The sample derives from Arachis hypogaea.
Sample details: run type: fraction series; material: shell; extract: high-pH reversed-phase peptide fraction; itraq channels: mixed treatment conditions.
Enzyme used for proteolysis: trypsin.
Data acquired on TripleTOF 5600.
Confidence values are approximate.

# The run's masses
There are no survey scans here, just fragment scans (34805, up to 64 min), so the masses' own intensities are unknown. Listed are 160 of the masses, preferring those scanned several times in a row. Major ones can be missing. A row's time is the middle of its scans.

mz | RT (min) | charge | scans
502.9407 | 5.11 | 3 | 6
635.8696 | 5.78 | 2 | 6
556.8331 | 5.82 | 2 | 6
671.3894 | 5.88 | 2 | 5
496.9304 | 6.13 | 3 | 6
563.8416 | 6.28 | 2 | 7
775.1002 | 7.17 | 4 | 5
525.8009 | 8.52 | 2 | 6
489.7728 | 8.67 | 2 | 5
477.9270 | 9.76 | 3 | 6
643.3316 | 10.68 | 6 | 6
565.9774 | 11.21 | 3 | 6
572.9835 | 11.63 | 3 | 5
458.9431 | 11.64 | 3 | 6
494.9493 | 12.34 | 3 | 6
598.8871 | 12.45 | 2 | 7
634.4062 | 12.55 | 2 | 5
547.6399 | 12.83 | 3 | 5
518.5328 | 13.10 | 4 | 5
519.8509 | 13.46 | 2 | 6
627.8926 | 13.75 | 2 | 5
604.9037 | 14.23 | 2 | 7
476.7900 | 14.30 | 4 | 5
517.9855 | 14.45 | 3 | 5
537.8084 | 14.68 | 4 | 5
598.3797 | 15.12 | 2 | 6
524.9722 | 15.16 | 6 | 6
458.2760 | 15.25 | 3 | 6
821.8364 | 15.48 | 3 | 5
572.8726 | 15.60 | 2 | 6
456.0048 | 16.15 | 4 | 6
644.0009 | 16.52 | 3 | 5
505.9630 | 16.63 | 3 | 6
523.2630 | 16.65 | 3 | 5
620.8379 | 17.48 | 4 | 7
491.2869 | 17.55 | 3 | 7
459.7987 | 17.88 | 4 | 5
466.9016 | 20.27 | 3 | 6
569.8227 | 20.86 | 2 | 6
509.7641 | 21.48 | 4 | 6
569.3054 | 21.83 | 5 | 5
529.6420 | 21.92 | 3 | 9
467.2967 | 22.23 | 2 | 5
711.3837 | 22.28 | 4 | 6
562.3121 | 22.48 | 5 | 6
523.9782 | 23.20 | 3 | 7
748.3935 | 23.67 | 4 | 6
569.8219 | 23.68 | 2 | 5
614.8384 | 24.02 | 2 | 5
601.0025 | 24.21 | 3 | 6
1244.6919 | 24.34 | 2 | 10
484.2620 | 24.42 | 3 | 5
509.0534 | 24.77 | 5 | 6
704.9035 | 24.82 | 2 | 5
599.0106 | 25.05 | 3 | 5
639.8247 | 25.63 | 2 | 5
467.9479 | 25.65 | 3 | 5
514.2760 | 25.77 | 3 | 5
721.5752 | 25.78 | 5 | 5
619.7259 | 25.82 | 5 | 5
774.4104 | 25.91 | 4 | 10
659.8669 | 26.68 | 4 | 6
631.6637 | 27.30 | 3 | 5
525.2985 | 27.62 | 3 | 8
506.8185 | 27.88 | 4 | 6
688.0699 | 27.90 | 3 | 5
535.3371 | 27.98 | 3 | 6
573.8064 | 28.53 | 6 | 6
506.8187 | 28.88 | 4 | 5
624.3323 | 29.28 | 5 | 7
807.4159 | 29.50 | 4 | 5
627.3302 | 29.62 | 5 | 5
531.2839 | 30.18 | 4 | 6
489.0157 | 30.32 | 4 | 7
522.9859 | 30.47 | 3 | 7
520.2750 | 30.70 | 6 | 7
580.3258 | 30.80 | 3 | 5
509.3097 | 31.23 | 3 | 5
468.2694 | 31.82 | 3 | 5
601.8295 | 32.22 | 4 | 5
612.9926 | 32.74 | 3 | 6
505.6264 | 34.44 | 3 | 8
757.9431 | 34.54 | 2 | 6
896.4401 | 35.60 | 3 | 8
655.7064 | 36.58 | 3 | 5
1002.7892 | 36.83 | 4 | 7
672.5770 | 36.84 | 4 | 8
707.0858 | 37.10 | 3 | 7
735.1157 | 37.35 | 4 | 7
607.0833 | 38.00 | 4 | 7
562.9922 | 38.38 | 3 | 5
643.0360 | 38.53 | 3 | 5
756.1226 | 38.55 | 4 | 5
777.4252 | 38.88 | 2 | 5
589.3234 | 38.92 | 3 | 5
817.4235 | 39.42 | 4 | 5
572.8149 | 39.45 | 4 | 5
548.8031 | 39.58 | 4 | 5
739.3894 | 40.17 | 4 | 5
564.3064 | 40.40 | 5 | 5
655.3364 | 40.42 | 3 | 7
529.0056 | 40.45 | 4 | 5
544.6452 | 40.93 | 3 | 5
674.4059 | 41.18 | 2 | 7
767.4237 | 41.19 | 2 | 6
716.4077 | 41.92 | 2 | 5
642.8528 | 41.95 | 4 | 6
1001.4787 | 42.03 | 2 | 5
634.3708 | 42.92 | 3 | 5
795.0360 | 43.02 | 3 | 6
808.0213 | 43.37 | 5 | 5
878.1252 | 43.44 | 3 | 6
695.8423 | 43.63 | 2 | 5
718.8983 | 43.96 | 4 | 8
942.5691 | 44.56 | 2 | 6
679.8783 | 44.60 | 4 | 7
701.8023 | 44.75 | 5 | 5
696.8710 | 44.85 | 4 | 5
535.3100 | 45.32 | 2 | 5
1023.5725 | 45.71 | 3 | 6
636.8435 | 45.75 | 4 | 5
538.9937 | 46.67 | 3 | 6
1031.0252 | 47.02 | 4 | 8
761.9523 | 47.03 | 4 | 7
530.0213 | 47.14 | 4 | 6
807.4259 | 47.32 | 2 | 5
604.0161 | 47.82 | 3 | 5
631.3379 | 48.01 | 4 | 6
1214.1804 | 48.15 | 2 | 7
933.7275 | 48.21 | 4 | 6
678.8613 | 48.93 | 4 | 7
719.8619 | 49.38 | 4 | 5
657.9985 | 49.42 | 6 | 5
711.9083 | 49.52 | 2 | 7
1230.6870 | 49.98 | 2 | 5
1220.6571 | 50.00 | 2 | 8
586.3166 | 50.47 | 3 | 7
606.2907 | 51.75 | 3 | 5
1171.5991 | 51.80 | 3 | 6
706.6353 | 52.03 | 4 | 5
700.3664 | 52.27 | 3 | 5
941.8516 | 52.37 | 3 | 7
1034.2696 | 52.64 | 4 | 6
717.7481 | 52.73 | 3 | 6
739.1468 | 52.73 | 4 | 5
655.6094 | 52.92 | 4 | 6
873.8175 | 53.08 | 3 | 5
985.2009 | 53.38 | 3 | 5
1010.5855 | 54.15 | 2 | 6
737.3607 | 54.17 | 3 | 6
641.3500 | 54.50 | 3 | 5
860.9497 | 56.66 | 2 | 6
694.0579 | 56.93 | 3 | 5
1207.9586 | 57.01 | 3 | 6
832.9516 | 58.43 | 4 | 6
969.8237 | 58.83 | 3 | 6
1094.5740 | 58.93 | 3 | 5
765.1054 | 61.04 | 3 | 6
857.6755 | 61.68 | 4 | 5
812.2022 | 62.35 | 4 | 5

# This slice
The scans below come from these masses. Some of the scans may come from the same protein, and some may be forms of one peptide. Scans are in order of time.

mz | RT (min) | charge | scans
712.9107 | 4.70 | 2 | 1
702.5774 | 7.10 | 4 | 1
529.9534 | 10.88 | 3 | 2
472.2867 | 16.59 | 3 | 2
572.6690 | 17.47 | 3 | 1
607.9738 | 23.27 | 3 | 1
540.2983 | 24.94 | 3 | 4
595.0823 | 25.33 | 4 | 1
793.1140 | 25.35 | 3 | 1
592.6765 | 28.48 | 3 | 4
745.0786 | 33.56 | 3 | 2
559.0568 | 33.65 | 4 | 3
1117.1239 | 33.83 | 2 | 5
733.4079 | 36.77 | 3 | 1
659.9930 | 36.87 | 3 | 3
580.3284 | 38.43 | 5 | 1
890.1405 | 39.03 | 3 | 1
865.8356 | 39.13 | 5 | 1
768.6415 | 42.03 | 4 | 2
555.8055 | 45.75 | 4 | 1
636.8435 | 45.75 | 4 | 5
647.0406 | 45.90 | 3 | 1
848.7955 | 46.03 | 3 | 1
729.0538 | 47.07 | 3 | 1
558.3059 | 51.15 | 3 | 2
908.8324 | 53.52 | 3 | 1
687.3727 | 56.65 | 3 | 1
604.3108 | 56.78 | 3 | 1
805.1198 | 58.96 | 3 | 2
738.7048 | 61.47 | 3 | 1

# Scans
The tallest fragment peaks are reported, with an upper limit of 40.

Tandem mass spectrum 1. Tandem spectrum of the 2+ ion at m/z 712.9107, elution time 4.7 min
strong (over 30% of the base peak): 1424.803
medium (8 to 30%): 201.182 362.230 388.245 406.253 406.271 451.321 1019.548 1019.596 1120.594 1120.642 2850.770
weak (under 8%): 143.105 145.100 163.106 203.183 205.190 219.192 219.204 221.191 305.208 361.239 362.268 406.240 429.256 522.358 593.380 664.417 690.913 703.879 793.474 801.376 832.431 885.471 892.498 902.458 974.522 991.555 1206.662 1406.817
Match: (itraq8)-TPEEAAAK(itraq8) (0.99)
Source protein: Fibronectin type III-like domain-containing protein (Ahy_B03g062198, A0A444ZTH0)
Fragment matches: [(406.25, "b1"), (451.32, "y1"), (522.36, "y2"), (664.42, "y4"), (793.47, "y5"), (832.43, "b5"), (885.47, "b6-H2O"), (974.52, "b7"), (1019.55, "y7")]

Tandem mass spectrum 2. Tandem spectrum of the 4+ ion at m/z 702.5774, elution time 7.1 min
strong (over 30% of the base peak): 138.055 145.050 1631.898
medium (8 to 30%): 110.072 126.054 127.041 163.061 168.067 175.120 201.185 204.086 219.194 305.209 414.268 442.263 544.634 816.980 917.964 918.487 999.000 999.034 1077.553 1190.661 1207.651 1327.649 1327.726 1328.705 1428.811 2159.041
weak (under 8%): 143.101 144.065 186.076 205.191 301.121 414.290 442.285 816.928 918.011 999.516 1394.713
Match: (itraq8)-HIGINVN(HexNAc2Hex6)TTR (0.90)
Source protein: Agglutinin (Ahy_B09g099017, A0A444XSM6)
Fragment matches: [(110.07, "imm. H"), (138.06, "HexNAc fragment"), (144.07, "HexNAc fragment"), (168.07, "HexNAc-2H2O"), (175.12, "y1"), (186.08, "HexNAc-H2O"), (204.09, "HexNAc"), (442.26, "b1"), (544.63, "Y1+++"), (918.01, "Y2++"), (999.03, "Y3++"), (1428.81, "Y0"), (1631.90, "Y1")]

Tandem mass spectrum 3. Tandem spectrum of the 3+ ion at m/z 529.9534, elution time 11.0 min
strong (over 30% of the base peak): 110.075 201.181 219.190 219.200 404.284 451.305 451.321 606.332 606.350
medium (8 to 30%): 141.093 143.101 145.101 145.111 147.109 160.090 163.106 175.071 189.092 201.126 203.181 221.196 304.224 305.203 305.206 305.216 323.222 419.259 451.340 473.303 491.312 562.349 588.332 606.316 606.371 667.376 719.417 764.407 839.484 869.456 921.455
Match: (itraq8)-VSDLSDSEK(itraq8) (0.99)
Source protein: CRAL-TRIO domain-containing protein (Ahy_B03g067310, A0A445A6E5)
Fragment matches: [(305.22, "cleaved tag"), (404.28, "b1"), (451.32, "y1"), (473.30, "b2-H2O"), (491.31, "b2"), (562.35, "y2-H2O"), (588.33, "b3-H2O"), (606.33, "b3"), (719.42, "b4"), (764.41, "y4-H2O"), (869.46, "y5")]

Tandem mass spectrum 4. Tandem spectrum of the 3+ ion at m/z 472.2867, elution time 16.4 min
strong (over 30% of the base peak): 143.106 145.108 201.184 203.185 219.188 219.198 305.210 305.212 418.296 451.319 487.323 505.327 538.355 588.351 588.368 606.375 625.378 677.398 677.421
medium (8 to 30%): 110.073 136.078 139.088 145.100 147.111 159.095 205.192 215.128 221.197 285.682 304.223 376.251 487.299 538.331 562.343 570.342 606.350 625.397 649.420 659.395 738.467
Match: (itraq8)-ISTALSSK(itraq8) (0.98)
Source protein: Alpha-mannosidase (Ahy_A06g029474, A0A445CTA4)
Fragment matches: [(305.21, "cleaved tag"), (418.30, "b1"), (451.32, "y1"), (487.32, "b2-H2O"), (505.33, "b2"), (538.36, "y2"), (588.37, "b3-H2O"), (606.38, "b3"), (625.38, "y3"), (649.42, "a4"), (659.40, "b4-H2O"), (677.42, "b4"), (738.47, "y4")]

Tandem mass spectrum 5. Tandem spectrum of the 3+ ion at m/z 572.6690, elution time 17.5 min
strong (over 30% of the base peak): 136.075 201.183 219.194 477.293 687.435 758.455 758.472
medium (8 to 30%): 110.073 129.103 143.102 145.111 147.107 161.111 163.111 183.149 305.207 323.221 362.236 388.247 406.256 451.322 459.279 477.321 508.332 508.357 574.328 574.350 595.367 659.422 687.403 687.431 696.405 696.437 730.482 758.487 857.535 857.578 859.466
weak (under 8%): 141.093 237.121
Match: (itraq8)-TAPIAVYTSGK(itraq8) (0.99)
Source protein: DNA replication licensing factor MCM5 (Ahy_A01g001332, A0A445EN43)
Fragment matches: [(136.08, "imm. Y"), (406.26, "b1"), (451.32, "y1"), (459.28, "b2-H2O"), (477.29, "b2"), (508.33, "y2"), (574.35, "b3"), (595.37, "y3"), (687.44, "b4"), (696.41, "y4"), (758.47, "b5"), (857.54, "b6"), (859.47, "y5")]

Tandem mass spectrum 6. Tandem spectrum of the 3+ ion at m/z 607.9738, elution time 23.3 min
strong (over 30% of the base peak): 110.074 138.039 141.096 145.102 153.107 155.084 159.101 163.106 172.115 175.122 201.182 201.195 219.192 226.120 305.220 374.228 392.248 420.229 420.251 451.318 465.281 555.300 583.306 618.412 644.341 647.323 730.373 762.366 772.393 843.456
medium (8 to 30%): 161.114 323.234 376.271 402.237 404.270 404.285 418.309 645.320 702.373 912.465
Match: none found

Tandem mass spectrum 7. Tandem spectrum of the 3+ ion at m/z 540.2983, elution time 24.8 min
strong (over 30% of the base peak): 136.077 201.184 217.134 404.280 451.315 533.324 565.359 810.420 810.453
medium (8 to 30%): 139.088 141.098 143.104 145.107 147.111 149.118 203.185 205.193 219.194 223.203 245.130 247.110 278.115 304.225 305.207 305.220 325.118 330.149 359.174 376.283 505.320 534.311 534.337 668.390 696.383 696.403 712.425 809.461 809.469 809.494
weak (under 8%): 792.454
Match: (itraq8)-VEYNPFNK(itraq8) (0.99)
Source protein: Agglutinin (Ahy_B09g099017, A0A444XSM6)
Fragment matches: [(136.08, "imm. Y"), (376.28, "a1"), (404.28, "b1"), (451.32, "y1"), (505.32, "a2"), (533.32, "b2"), (534.31, "precursor-H2O+++"), (565.36, "y2"), (668.39, "a3"), (696.38, "b3"), (712.43, "y3"), (792.45, "y4-NH3"), (809.49, "y4"), (810.42, "b4")]

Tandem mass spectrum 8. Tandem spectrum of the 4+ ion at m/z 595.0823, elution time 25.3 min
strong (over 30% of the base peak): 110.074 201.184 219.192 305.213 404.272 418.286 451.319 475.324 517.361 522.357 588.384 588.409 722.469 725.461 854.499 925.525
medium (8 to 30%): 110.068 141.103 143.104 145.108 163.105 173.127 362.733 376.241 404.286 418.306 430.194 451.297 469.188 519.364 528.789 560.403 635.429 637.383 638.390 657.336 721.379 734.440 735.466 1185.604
Match: (itraq8)-VAIHEAMEQQTISIAK(itraq8) (0.99)
Source protein: DNA replication licensing factor MCM5 (Ahy_A01g001332, A0A445EN43)
Fragment matches: [(305.21, "cleaved tag"), (404.29, "b1"), (418.29, "y5++"), (451.32, "y1"), (469.19, "internal HEAM"), (475.32, "b2"), (522.36, "y2"), (528.79, "b7++"), (560.40, "a3"), (588.41, "b3"), (635.43, "y3"), (657.34, "b9++"), (721.38, "b10++"), (722.47, "y4"), (725.46, "b4"), (854.50, "b5"), (925.53, "b6"), (1185.60, "b8")]

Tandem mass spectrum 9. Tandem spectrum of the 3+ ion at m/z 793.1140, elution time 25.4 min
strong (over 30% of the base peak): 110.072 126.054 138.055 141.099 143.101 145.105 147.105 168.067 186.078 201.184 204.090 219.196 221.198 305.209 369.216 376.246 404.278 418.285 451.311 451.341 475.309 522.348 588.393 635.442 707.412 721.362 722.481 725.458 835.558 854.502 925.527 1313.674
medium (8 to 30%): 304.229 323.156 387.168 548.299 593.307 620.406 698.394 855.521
The same neutral mass as scan 8, in a different charge state and at about the same time. Recurring here: scan 8's b5, b6, b10++, y1, y2, y3, y4 and y5++.
Match: (itraq8)-VAIHEAMEQQTISIAK(itraq8) (0.99)
Source protein: DNA replication licensing factor MCM5 (Ahy_A01g001332, A0A445EN43)
Fragment matches: [(110.07, "imm. H"), (305.21, "cleaved tag"), (404.28, "b1"), (418.29, "y5++"), (451.31, "y1"), (475.31, "b2"), (522.35, "y2"), (588.39, "b3"), (593.31, "b8++"), (635.44, "y3"), (721.36, "b10++"), (722.48, "y4"), (725.46, "b4"), (835.56, "y5"), (854.50, "b5"), (925.53, "b6"), (1313.67, "b9")]

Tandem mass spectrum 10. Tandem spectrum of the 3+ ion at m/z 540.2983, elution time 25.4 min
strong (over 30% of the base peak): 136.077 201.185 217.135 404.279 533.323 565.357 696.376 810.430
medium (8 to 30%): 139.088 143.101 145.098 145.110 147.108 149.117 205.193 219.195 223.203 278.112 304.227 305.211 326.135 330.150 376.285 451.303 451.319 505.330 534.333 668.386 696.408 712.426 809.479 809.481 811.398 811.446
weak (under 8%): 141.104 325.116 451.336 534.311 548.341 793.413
The same precursor as scan 7. The peaks in common include scan 7's b1, b2, b3, b4, y1, y2, y3 and y4.
Match: (itraq8)-VEYNPFNK(itraq8) (0.99)
Source protein: Agglutinin (Ahy_B09g099017, A0A444XSM6)
Fragment matches: [(136.08, "imm. Y"), (278.11, "internal YN"), (305.21, "cleaved tag"), (376.29, "a1"), (404.28, "b1"), (451.32, "y1"), (505.33, "a2"), (533.32, "b2"), (534.31, "precursor-H2O+++"), (548.34, "y2-NH3"), (565.36, "y2"), (668.39, "a3"), (696.38, "b3"), (712.43, "y3"), (793.41, "b4-NH3"), (809.48, "y4"), (810.43, "b4")]

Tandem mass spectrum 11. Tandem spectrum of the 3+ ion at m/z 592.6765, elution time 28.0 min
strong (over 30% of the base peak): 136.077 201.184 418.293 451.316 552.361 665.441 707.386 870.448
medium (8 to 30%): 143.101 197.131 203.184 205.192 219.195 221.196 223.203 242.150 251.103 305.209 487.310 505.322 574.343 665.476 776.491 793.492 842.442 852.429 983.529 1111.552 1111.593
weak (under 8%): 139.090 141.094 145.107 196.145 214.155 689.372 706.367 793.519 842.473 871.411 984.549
Match: (itraq8)-LSSN(deam)YIQLTK(itraq8) (0.99)
Source protein: Agglutinin (Ahy_B09g099017, A0A444XSM6)
Fragment matches: [(136.08, "imm. Y"), (214.16, "internal IQ-CO"), (242.15, "internal IQ"), (305.21, "cleaved tag"), (418.29, "b1"), (451.32, "y1"), (487.31, "b2-H2O"), (505.32, "b2"), (552.36, "y2"), (574.34, "b3-H2O"), (665.44, "y3"), (689.37, "b4-H2O"), (707.39, "b4"), (776.49, "y4-NH3"), (793.52, "y4"), (852.43, "b5-H2O"), (870.45, "b5"), (983.53, "b6"), (1111.59, "b7")]

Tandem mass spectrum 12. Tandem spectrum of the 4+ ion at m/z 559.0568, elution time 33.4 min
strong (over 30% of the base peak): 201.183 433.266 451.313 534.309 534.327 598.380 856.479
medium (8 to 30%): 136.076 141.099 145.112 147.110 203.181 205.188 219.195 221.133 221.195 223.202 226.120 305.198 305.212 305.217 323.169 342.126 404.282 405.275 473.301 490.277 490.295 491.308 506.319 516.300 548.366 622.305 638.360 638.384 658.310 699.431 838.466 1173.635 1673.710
Match: (itraq8)-QTPPQFSTIETTFK(itraq8) (0.90)
Source protein: Agglutinin (Ahy_B09g099017, A0A444XSM6)
Fragment matches: [(305.21, "cleaved tag"), (323.17, "internal PPQ"), (405.28, "a1"), (433.27, "b1"), (451.31, "y1"), (506.32, "a2"), (516.30, "b2-H2O"), (534.33, "b2"), (598.38, "y2"), (658.31, "internal PPQFST"), (699.43, "y3"), (838.47, "b5-H2O"), (856.48, "b5"), (1173.64, "b8-H2O")]

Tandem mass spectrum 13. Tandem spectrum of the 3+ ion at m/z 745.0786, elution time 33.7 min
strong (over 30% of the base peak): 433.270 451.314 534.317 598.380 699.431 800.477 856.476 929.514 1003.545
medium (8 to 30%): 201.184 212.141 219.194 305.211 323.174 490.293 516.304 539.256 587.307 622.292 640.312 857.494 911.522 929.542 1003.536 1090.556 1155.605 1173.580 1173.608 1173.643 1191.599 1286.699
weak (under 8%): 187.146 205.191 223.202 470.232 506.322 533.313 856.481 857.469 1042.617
The same neutral mass as scan 12, at another charge and at about the same time. Shared peaks include that scan's b1, b2, b5, y1, y2 and y3.
Match: (itraq8)-QTPPQFSTIETTFK(itraq8) (0.99)
Source protein: Agglutinin (Ahy_B09g099017, A0A444XSM6)
Fragment matches: [(305.21, "cleaved tag"), (433.27, "b1"), (451.31, "y1"), (506.32, "a2"), (516.30, "b2-H2O"), (534.32, "b2"), (598.38, "y2"), (699.43, "y3"), (800.48, "y4"), (856.48, "b5"), (911.52, "y5-H2O"), (929.51, "y5"), (1003.55, "b6"), (1042.62, "y6"), (1173.61, "b8-H2O"), (1286.70, "b9-H2O")]

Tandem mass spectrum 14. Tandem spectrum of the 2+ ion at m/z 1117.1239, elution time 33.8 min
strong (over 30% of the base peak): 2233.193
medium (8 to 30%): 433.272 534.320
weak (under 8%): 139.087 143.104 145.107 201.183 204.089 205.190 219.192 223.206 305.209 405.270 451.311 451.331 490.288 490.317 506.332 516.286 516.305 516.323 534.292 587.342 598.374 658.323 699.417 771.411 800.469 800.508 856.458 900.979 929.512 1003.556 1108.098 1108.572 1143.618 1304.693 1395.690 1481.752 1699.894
Same neutral mass as scan 13, at another charge and at about the same time. Shared peaks include scan 13's b1, b2, b6, y1, y2, y3, y4 and y5.
Match: (itraq8)-QTPPQFSTIETTFK(itraq8) (0.90)
Source protein: Agglutinin (Ahy_B09g099017, A0A444XSM6)
Fragment matches: [(305.21, "cleaved tag"), (405.27, "a1"), (433.27, "b1"), (451.31, "y1"), (516.31, "b2-H2O"), (534.32, "b2"), (598.37, "y2"), (699.42, "y3"), (800.47, "y4"), (856.46, "b5"), (900.98, "y13++"), (929.51, "y5"), (1003.56, "b6"), (1108.10, "precursor-H2O++"), (1108.57, "precursor-NH3++"), (1143.62, "y7"), (1304.69, "b9"), (1699.89, "y12"), (2233.19, "precursor")]

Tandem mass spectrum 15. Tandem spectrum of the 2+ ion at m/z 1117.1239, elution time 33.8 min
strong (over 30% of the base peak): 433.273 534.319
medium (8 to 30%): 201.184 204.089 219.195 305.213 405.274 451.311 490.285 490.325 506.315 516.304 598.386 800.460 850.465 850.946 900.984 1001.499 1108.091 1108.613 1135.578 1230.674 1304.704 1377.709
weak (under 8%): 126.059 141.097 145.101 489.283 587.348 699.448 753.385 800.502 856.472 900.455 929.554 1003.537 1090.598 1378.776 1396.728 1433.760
The same precursor as scan 14 and at about the same time. The peaks in common include scan 14's b1, b2, b5, b6, b9, y1, y2 and y13++.
Match: (itraq8)-QTPPQFSTIETTFK(itraq8) (0.99)
Source protein: Agglutinin (Ahy_B09g099017, A0A444XSM6)
Fragment matches: [(305.21, "cleaved tag"), (405.27, "a1"), (433.27, "b1"), (451.31, "y1"), (506.32, "a2"), (516.30, "b2-H2O"), (534.32, "b2"), (598.39, "y2"), (699.45, "y3"), (850.47, "y12++"), (856.47, "b5"), (900.98, "y13++"), (1003.54, "b6"), (1090.60, "b7"), (1108.61, "precursor-NH3++"), (1230.67, "y8"), (1304.70, "b9"), (1433.76, "b10")]

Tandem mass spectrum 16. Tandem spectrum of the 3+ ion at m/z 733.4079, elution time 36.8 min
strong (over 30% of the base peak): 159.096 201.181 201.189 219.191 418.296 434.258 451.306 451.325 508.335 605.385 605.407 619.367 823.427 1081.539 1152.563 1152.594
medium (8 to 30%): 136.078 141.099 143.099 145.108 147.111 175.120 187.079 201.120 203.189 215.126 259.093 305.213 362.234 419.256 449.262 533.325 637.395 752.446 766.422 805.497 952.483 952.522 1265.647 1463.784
Match: (itraq8)-GSIGFGEEALQSLPGK(itraq8) (0.95)
Source protein: acylaminoacyl-peptidase (Ahy_B02g060597, A0A445AJ02)
Fragment matches: [(305.21, "cleaved tag"), (362.23, "b1"), (449.26, "b2"), (451.33, "y1"), (508.34, "y2"), (605.39, "y3"), (619.37, "b4"), (766.42, "b5"), (805.50, "y5"), (952.52, "b7"), (1081.54, "b8"), (1152.59, "b9"), (1265.65, "b10")]

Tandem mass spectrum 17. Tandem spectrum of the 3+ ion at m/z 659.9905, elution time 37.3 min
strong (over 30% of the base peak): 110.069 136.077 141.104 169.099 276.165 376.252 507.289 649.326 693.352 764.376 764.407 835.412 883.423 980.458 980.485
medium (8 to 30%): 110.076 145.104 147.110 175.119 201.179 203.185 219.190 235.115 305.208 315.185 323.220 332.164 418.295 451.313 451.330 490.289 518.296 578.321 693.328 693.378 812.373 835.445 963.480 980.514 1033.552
Match: (itraq8)-AMADAAYPAYMLETR (0.99)
Source protein: nicotinate-nucleotide diphosphorylase (carboxylating) (Ahy_A10g046960, A0A445B130)
Fragment matches: [(136.08, "imm. Y"), (175.12, "y1"), (276.17, "y2"), (376.25, "b1"), (507.29, "b2"), (518.30, "y4"), (578.32, "b3"), (649.33, "y5"), (693.35, "b4"), (835.45, "b6"), (883.42, "y7"), (980.49, "y8")]

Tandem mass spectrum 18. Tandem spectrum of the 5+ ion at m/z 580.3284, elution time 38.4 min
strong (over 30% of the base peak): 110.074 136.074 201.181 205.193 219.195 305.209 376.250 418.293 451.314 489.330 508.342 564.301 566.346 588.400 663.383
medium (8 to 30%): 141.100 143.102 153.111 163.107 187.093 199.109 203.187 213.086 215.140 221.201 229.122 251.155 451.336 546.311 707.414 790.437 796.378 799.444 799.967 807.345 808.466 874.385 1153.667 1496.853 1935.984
Match: (itraq8)-IAVLGGSHGGFLTTHLIGQAPDK(itraq8) (0.90)
Source protein: acylaminoacyl-peptidase (Ahy_B02g060597, A0A445AJ02)
Fragment matches: [(110.07, "imm. H"), (418.29, "b1"), (451.31, "y1"), (489.33, "b2"), (566.35, "y2"), (588.40, "b3"), (707.41, "b12++"), (799.44, "b14-H2O++"), (808.47, "b14++"), (1153.67, "b10"), (1496.85, "b13-H2O")]

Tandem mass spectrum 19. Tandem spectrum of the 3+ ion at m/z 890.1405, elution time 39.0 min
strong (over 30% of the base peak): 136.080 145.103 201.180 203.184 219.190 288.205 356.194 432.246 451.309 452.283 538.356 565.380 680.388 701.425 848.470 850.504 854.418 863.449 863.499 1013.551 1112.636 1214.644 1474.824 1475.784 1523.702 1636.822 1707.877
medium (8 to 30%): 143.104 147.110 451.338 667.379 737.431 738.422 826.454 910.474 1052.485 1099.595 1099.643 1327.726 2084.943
Match: (itraq8)-DRFTEAPSAEDLALFYSK(itraq8) (0.90)
Source protein: acylaminoacyl-peptidase (Ahy_B02g060597, A0A445AJ02)
Fragment matches: [(538.36, "y2"), (701.43, "y3"), (848.47, "y4"), (854.42, "b13++"), (1523.70, "b11"), (1636.82, "b12"), (1707.88, "b13")]

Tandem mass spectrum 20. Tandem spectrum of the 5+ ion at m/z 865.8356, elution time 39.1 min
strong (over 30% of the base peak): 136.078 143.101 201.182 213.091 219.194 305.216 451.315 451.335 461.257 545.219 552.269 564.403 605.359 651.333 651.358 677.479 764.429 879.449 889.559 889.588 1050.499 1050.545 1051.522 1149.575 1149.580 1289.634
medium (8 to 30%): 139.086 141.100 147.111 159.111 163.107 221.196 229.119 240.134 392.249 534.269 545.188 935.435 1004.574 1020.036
Match: (itraq8)-SC(cam)VIDGNVASVMC(cam)SYNQVNGK(itraq8)PTC(cam)ADPDLLK(itraq8) (0.90)
Source protein: Fibronectin type III-like domain-containing protein (Ahy_B03g062198, A0A444ZTH0)
Fragment matches: [(136.08, "imm. Y"), (392.25, "b1"), (451.32, "y1"), (534.27, "b2-H2O"), (552.27, "b2"), (564.40, "y2"), (651.33, "b3"), (677.48, "y3"), (764.43, "b4"), (879.45, "b5"), (889.56, "y5"), (1004.57, "y6"), (1050.50, "b7"), (1149.58, "y26+++"), (1149.58, "b8"), (1289.63, "b10-H2O")]

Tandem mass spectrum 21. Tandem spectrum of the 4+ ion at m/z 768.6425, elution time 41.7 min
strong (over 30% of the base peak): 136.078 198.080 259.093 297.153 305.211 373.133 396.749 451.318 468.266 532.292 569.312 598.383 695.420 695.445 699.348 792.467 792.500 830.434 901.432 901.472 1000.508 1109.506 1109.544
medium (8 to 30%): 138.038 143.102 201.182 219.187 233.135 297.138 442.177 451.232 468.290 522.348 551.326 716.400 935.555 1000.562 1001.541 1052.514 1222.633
Match: (itraq8)-YTFNAVVSQQDLDDTYNPPFK(itraq8) as its M+1 isotope (0.70) / (itraq8)-YTFNAVVSQQDLDDTYN(deam)PPFK(itraq8) (0.10)
Either deamidation, or the instrument picked a heavier isotope.
Source protein: Fibronectin type III-like domain-containing protein (Ahy_B03g062198, A0A444ZTH0), if the peptide is right
Fragment matches (first sequence): [(136.08, "imm. Y"), (305.21, "cleaved tag"), (396.75, "y4++"), (451.32, "y1"), (569.31, "b2"), (598.38, "y2"), (695.45, "y3"), (716.40, "b3"), (792.50, "y4"), (830.43, "b4"), (901.47, "b5")]

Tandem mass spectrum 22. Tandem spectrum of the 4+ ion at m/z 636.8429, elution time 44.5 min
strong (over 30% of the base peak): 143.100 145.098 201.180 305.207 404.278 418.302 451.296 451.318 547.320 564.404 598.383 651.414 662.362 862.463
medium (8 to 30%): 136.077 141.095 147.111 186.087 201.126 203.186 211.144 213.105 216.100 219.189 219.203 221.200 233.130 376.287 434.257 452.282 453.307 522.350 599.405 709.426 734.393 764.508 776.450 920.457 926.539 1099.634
Match: (itraq8)-IEDLSSQLQTQAAEQFK(itraq8) (0.90)
Source protein: NAC-A/B domain-containing protein (Ahy_A10g046983, A0A445B182)
Fragment matches: [(418.30, "b1"), (451.32, "y1"), (598.38, "y2"), (662.36, "b3"), (709.43, "y3-NH3"), (926.54, "y5")]

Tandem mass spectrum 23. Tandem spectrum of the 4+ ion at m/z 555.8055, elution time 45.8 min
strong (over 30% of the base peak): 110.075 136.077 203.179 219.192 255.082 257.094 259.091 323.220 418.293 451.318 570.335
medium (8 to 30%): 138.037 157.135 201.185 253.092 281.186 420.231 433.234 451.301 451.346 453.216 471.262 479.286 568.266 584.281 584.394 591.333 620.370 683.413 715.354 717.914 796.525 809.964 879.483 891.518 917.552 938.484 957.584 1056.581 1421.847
Match: not identified

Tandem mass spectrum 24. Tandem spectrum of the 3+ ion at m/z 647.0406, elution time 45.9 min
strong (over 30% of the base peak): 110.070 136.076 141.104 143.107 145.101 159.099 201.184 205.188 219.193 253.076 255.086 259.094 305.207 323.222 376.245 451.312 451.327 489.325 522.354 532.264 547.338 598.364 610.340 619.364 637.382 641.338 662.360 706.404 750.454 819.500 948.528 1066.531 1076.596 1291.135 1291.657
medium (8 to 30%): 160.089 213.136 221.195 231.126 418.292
Match: (itraq8)-SINSLEQILDAK(itraq8) (0.99)
Source protein: DNA replication licensing factor MCM5 (Ahy_A01g001332, A0A445EN43)
Fragment matches: [(451.31, "y1"), (522.35, "y2"), (619.36, "b3"), (637.38, "y3"), (706.40, "b4"), (750.45, "y4"), (819.50, "b5"), (948.53, "b6"), (1076.60, "b7")]

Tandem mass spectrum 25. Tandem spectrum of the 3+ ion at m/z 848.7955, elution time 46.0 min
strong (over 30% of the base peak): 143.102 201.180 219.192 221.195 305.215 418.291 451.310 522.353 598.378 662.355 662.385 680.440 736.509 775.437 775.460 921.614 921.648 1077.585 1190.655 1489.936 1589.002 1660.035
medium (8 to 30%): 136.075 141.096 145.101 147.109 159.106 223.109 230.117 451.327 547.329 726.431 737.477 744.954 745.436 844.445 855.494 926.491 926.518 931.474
Same neutral mass as scan 22, at another charge. The peaks in common include that scan's b1, b3, y1, y2 and y5.
Match: (itraq8)-IEDLSSQLQTQAAEQFK(itraq8) (0.99)
Source protein: NAC-A/B domain-containing protein (Ahy_A10g046983, A0A445B182)
Fragment matches: [(418.29, "b1"), (451.31, "y1"), (547.33, "b2"), (598.38, "y2"), (662.36, "b3"), (726.43, "y3"), (775.46, "b4"), (844.45, "b5-H2O"), (855.49, "y4"), (926.52, "y5"), (931.47, "b6-H2O"), (1077.59, "b7"), (1190.66, "b8")]

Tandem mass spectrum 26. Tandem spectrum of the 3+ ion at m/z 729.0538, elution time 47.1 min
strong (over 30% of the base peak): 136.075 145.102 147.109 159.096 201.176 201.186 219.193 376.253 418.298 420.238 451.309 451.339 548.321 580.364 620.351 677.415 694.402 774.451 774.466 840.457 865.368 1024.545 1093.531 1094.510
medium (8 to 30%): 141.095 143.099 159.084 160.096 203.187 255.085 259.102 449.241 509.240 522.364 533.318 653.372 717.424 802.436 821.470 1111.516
Match: (itraq8)-AEFGEWSWLPPEK(itraq8) as its M+1 isotope (0.99)
Source protein: Nudix hydrolase 26 (DS421_19g662460, A0A6B9VE69)
Fragment matches: [(376.25, "b1"), (451.31, "y1"), (580.36, "y2"), (677.42, "y3"), (774.47, "y4"), (1093.53, "b7-H2O"), (1111.52, "b7")]

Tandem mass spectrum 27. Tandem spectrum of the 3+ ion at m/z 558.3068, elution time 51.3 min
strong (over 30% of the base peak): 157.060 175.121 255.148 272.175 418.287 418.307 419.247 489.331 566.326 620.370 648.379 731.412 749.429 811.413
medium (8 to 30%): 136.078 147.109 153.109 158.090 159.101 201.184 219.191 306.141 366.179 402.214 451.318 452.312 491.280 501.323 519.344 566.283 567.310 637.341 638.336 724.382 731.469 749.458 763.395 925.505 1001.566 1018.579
Match: (itraq8)-LTETISSAFFPR (0.99)
Source protein: acylaminoacyl-peptidase (Ahy_B02g060597, A0A445AJ02)
Fragment matches: [(158.09, "y1-NH3"), (175.12, "y1"), (255.15, "y2-NH3"), (272.18, "y2"), (402.21, "y3-NH3"), (419.25, "y3"), (519.34, "b2"), (637.34, "y5"), (648.38, "b3"), (724.38, "y6"), (731.41, "b4-H2O"), (749.43, "b4"), (811.41, "y7"), (1018.58, "b7-H2O")]

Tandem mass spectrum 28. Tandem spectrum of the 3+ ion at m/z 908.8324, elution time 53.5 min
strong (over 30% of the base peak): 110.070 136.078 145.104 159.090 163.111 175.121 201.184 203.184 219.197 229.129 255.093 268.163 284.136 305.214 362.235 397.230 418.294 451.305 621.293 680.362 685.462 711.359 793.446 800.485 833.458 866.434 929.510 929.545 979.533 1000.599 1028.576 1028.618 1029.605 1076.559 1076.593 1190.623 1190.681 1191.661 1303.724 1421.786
Match: (itraq8)-GPLLDEVHQQINPWIYQITR (0.99)
Source protein: Alpha-mannosidase (Ahy_A06g029474, A0A445CTA4)
Fragment matches: [(110.07, "imm. H"), (136.08, "imm. Y"), (159.09, "imm. W"), (175.12, "y1"), (305.21, "cleaved tag"), (362.24, "b1"), (397.23, "y6++"), (680.36, "y5"), (685.46, "b4"), (793.45, "y6"), (800.49, "b5"), (929.51, "b6"), (979.53, "y7"), (1000.60, "a7"), (1028.58, "b7"), (1076.59, "y8"), (1190.62, "y9"), (1303.72, "y10"), (1421.79, "b10")]

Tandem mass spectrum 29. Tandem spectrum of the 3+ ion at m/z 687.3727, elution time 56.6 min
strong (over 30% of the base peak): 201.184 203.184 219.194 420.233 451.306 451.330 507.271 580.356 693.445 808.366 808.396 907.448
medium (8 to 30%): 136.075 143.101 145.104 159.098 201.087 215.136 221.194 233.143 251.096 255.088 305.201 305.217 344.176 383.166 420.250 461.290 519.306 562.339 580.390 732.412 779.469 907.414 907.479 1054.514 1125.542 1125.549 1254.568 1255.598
Match: (itraq8)-N(deam)SWDVFAEILEK(itraq8) (0.99)
Source protein: Aminotransferase class I/classII large domain-containing protein (Ahy_A02g005786, A0A445E7W0)
Fragment matches: [(420.23, "b1"), (507.27, "b2"), (562.34, "y2-H2O"), (580.36, "y2"), (693.45, "y3"), (808.37, "b4"), (907.45, "b5"), (1054.51, "b6"), (1125.55, "b7")]

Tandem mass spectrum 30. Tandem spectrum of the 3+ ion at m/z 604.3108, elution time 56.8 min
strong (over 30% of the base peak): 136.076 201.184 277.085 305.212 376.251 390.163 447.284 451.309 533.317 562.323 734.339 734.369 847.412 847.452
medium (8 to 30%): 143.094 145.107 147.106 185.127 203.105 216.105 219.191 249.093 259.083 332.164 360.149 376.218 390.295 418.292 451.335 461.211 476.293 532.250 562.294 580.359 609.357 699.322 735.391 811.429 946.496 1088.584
Match: (itraq8)-AAN(deam)GDIVAAIM(ox)ELTT (0.99)
Source protein: NAC-A/B domain-containing protein (Ahy_A10g046983, A0A445B182)
Fragment matches: [(203.11, "y2-H2O"), (305.21, "cleaved tag"), (332.16, "internal AIM(ox)"), (376.25, "b1"), (447.28, "b2"), (461.21, "internal AIM(ox)E"), (562.32, "b3"), (734.37, "b5"), (847.41, "y8-H2O"), (847.45, "b6"), (946.50, "b7"), (1088.58, "b9")]

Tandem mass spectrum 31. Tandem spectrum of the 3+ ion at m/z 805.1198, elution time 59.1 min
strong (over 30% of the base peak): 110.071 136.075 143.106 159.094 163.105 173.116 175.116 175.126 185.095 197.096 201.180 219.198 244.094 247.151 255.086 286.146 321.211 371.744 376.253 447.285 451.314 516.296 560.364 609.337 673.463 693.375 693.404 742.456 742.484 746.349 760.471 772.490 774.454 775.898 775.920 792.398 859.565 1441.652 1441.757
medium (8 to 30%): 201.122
Match: (itraq8)-AAILSVLGDSSSTTLYEIIR (0.90)
Source protein: DRBM domain-containing protein (Ahy_B03g063009, A0A444ZVY1)
Fragment matches: [(136.08, "imm. Y"), (175.12, "y1"), (376.25, "b1"), (447.29, "b2"), (560.36, "b3"), (673.46, "b4"), (693.40, "y5"), (742.48, "b5-H2O"), (859.57, "b6"), (1441.76, "y13")]

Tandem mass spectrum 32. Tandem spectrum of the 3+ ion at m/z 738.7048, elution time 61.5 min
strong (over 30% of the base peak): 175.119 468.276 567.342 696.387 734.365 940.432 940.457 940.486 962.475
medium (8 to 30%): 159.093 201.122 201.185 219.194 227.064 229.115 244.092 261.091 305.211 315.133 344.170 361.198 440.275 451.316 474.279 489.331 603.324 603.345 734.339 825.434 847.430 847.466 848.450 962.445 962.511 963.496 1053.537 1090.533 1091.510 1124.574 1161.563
Match: (itraq8)-YVEEDIAQDLMELWR (0.99)
Source protein: Nardilysin-like (Ahy_A01g004270, A0A445EVC8)
Fragment matches: [(159.09, "imm. W"), (175.12, "y1"), (244.09, "internal QD"), (261.09, "internal ME"), (305.21, "cleaved tag"), (344.17, "y2-NH3"), (361.20, "y2"), (440.28, "a1"), (468.28, "b1"), (474.28, "y3"), (567.34, "b2"), (603.32, "y4"), (696.39, "b3"), (734.37, "y5"), (825.43, "b4"), (940.46, "b5"), (962.48, "y7"), (1053.54, "b6"), (1090.53, "y8"), (1124.57, "b7"), (1161.56, "y9")]

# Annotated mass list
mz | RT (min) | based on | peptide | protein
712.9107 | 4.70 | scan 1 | (itraq8)-TPEEAAAK(itraq8) | Fibronectin type III-like domain-containing protein (A0A444ZTH0)
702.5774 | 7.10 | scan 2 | (itraq8)-HIGINVN(HexNAc2Hex6)TTR | Agglutinin (A0A444XSM6)
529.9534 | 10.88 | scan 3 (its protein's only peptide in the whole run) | (itraq8)-VSDLSDSEK(itraq8) | CRAL-TRIO domain-containing protein (A0A445A6E5) (rests on one peptide)
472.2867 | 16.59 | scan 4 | (itraq8)-ISTALSSK(itraq8) | Alpha-mannosidase (A0A445CTA4)
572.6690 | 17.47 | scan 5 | (itraq8)-TAPIAVYTSGK(itraq8) | DNA replication licensing factor MCM5 (A0A445EN43)
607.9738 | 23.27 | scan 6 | no label | -
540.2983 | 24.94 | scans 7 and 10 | (itraq8)-VEYNPFNK(itraq8) | Agglutinin (A0A444XSM6)
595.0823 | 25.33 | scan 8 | (itraq8)-VAIHEAMEQQTISIAK(itraq8) | DNA replication licensing factor MCM5 (A0A445EN43)
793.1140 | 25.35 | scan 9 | (itraq8)-VAIHEAMEQQTISIAK(itraq8) | DNA replication licensing factor MCM5 (A0A445EN43)
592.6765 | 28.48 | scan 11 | (itraq8)-LSSN(deam)YIQLTK(itraq8) | Agglutinin (A0A444XSM6)
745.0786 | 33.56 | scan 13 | (itraq8)-QTPPQFSTIETTFK(itraq8) | Agglutinin (A0A444XSM6)
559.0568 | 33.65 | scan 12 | (itraq8)-QTPPQFSTIETTFK(itraq8) | Agglutinin (A0A444XSM6)
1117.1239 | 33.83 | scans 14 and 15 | (itraq8)-QTPPQFSTIETTFK(itraq8) | Agglutinin (A0A444XSM6)
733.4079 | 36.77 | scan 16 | (itraq8)-GSIGFGEEALQSLPGK(itraq8) | acylaminoacyl-peptidase (A0A445AJ02)
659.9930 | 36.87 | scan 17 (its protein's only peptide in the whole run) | (itraq8)-AMADAAYPAYMLETR | nicotinate-nucleotide diphosphorylase (carboxylating) (A0A445B130) (rests on one peptide)
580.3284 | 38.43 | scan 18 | (itraq8)-IAVLGGSHGGFLTTHLIGQAPDK(itraq8) | acylaminoacyl-peptidase (A0A445AJ02)
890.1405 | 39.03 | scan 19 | (itraq8)-DRFTEAPSAEDLALFYSK(itraq8) | acylaminoacyl-peptidase (A0A445AJ02)
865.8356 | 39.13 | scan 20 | (itraq8)-SC(cam)VIDGNVASVMC(cam)SYNQVNGK(itraq8)PTC(cam)ADPDLLK(itraq8) | Fibronectin type III-like domain-containing protein (A0A444ZTH0)
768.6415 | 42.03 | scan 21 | (itraq8)-YTFNAVVSQQDLDDTYNPPFK(itraq8) as its M+1 isotope (uncertain) | Fibronectin type III-like domain-containing protein (A0A444ZTH0), if the peptide is right
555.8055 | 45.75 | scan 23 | no label | -
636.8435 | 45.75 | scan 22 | (itraq8)-IEDLSSQLQTQAAEQFK(itraq8) | NAC-A/B domain-containing protein (A0A445B182)
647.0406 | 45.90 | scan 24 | (itraq8)-SINSLEQILDAK(itraq8) | DNA replication licensing factor MCM5 (A0A445EN43)
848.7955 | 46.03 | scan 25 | (itraq8)-IEDLSSQLQTQAAEQFK(itraq8) | NAC-A/B domain-containing protein (A0A445B182)
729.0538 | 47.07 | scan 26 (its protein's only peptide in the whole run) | (itraq8)-AEFGEWSWLPPEK(itraq8) as its M+1 isotope | Nudix hydrolase 26 (A0A6B9VE69) (rests on one peptide)
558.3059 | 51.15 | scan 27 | (itraq8)-LTETISSAFFPR | acylaminoacyl-peptidase (A0A445AJ02)
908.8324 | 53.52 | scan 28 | (itraq8)-GPLLDEVHQQINPWIYQITR | Alpha-mannosidase (A0A445CTA4)
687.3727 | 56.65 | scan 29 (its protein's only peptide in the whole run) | (itraq8)-N(deam)SWDVFAEILEK(itraq8) | Aminotransferase class I/classII large domain-containing protein (A0A445E7W0) (rests on one peptide)
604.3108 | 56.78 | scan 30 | (itraq8)-AAN(deam)GDIVAAIM(ox)ELTT | NAC-A/B domain-containing protein (A0A445B182)
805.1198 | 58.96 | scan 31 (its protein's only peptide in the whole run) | (itraq8)-AAILSVLGDSSSTTLYEIIR | DRBM domain-containing protein (A0A444ZVY1) (rests on one peptide)
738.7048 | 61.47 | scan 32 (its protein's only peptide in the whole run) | (itraq8)-YVEEDIAQDLMELWR | Nardilysin-like (A0A445EVC8) (rests on one peptide)

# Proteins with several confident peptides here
- Scans 1 and 20: 2 peptides of Fibronectin type III-like domain-containing protein (Ahy_B03g062198, A0A444ZTH0). These scans cover residues 269-299 and 331-338 of its 786 residues. Scan 21 may belong here too.
- Scans 2, 7, 10, 11, 12, 13, 14 and 15: 4 peptides of Agglutinin (Ahy_B09g099017, A0A444XSM6). These scans cover residues 53-62, 91-104, 182-191 and 210-217 of its 302 residues.
- Scans 4 and 28: 2 peptides of Alpha-mannosidase (Ahy_A06g029474, A0A445CTA4). These scans cover residues 675-694 and 725-732 of its 1020 residues.
- Scans 5, 8, 9 and 24: 3 peptides of DNA replication licensing factor MCM5 (Ahy_A01g001332, A0A445EN43). These scans cover residues 230-241, 2048-2058 and 2107-2122 of its 2424 residues.
- Scans 16, 18, 19 and 27: 4 peptides of acylaminoacyl-peptidase (Ahy_B02g060597, A0A445AJ02). These scans cover residues 310-321, 577-592, 619-641 and 678-695 of its 772 residues.
- Scans 22, 25 and 30: 2 peptides of NAC-A/B domain-containing protein (Ahy_A10g046983, A0A445B182). These scans cover residues 126-142 and 195-209 of its 209 residues.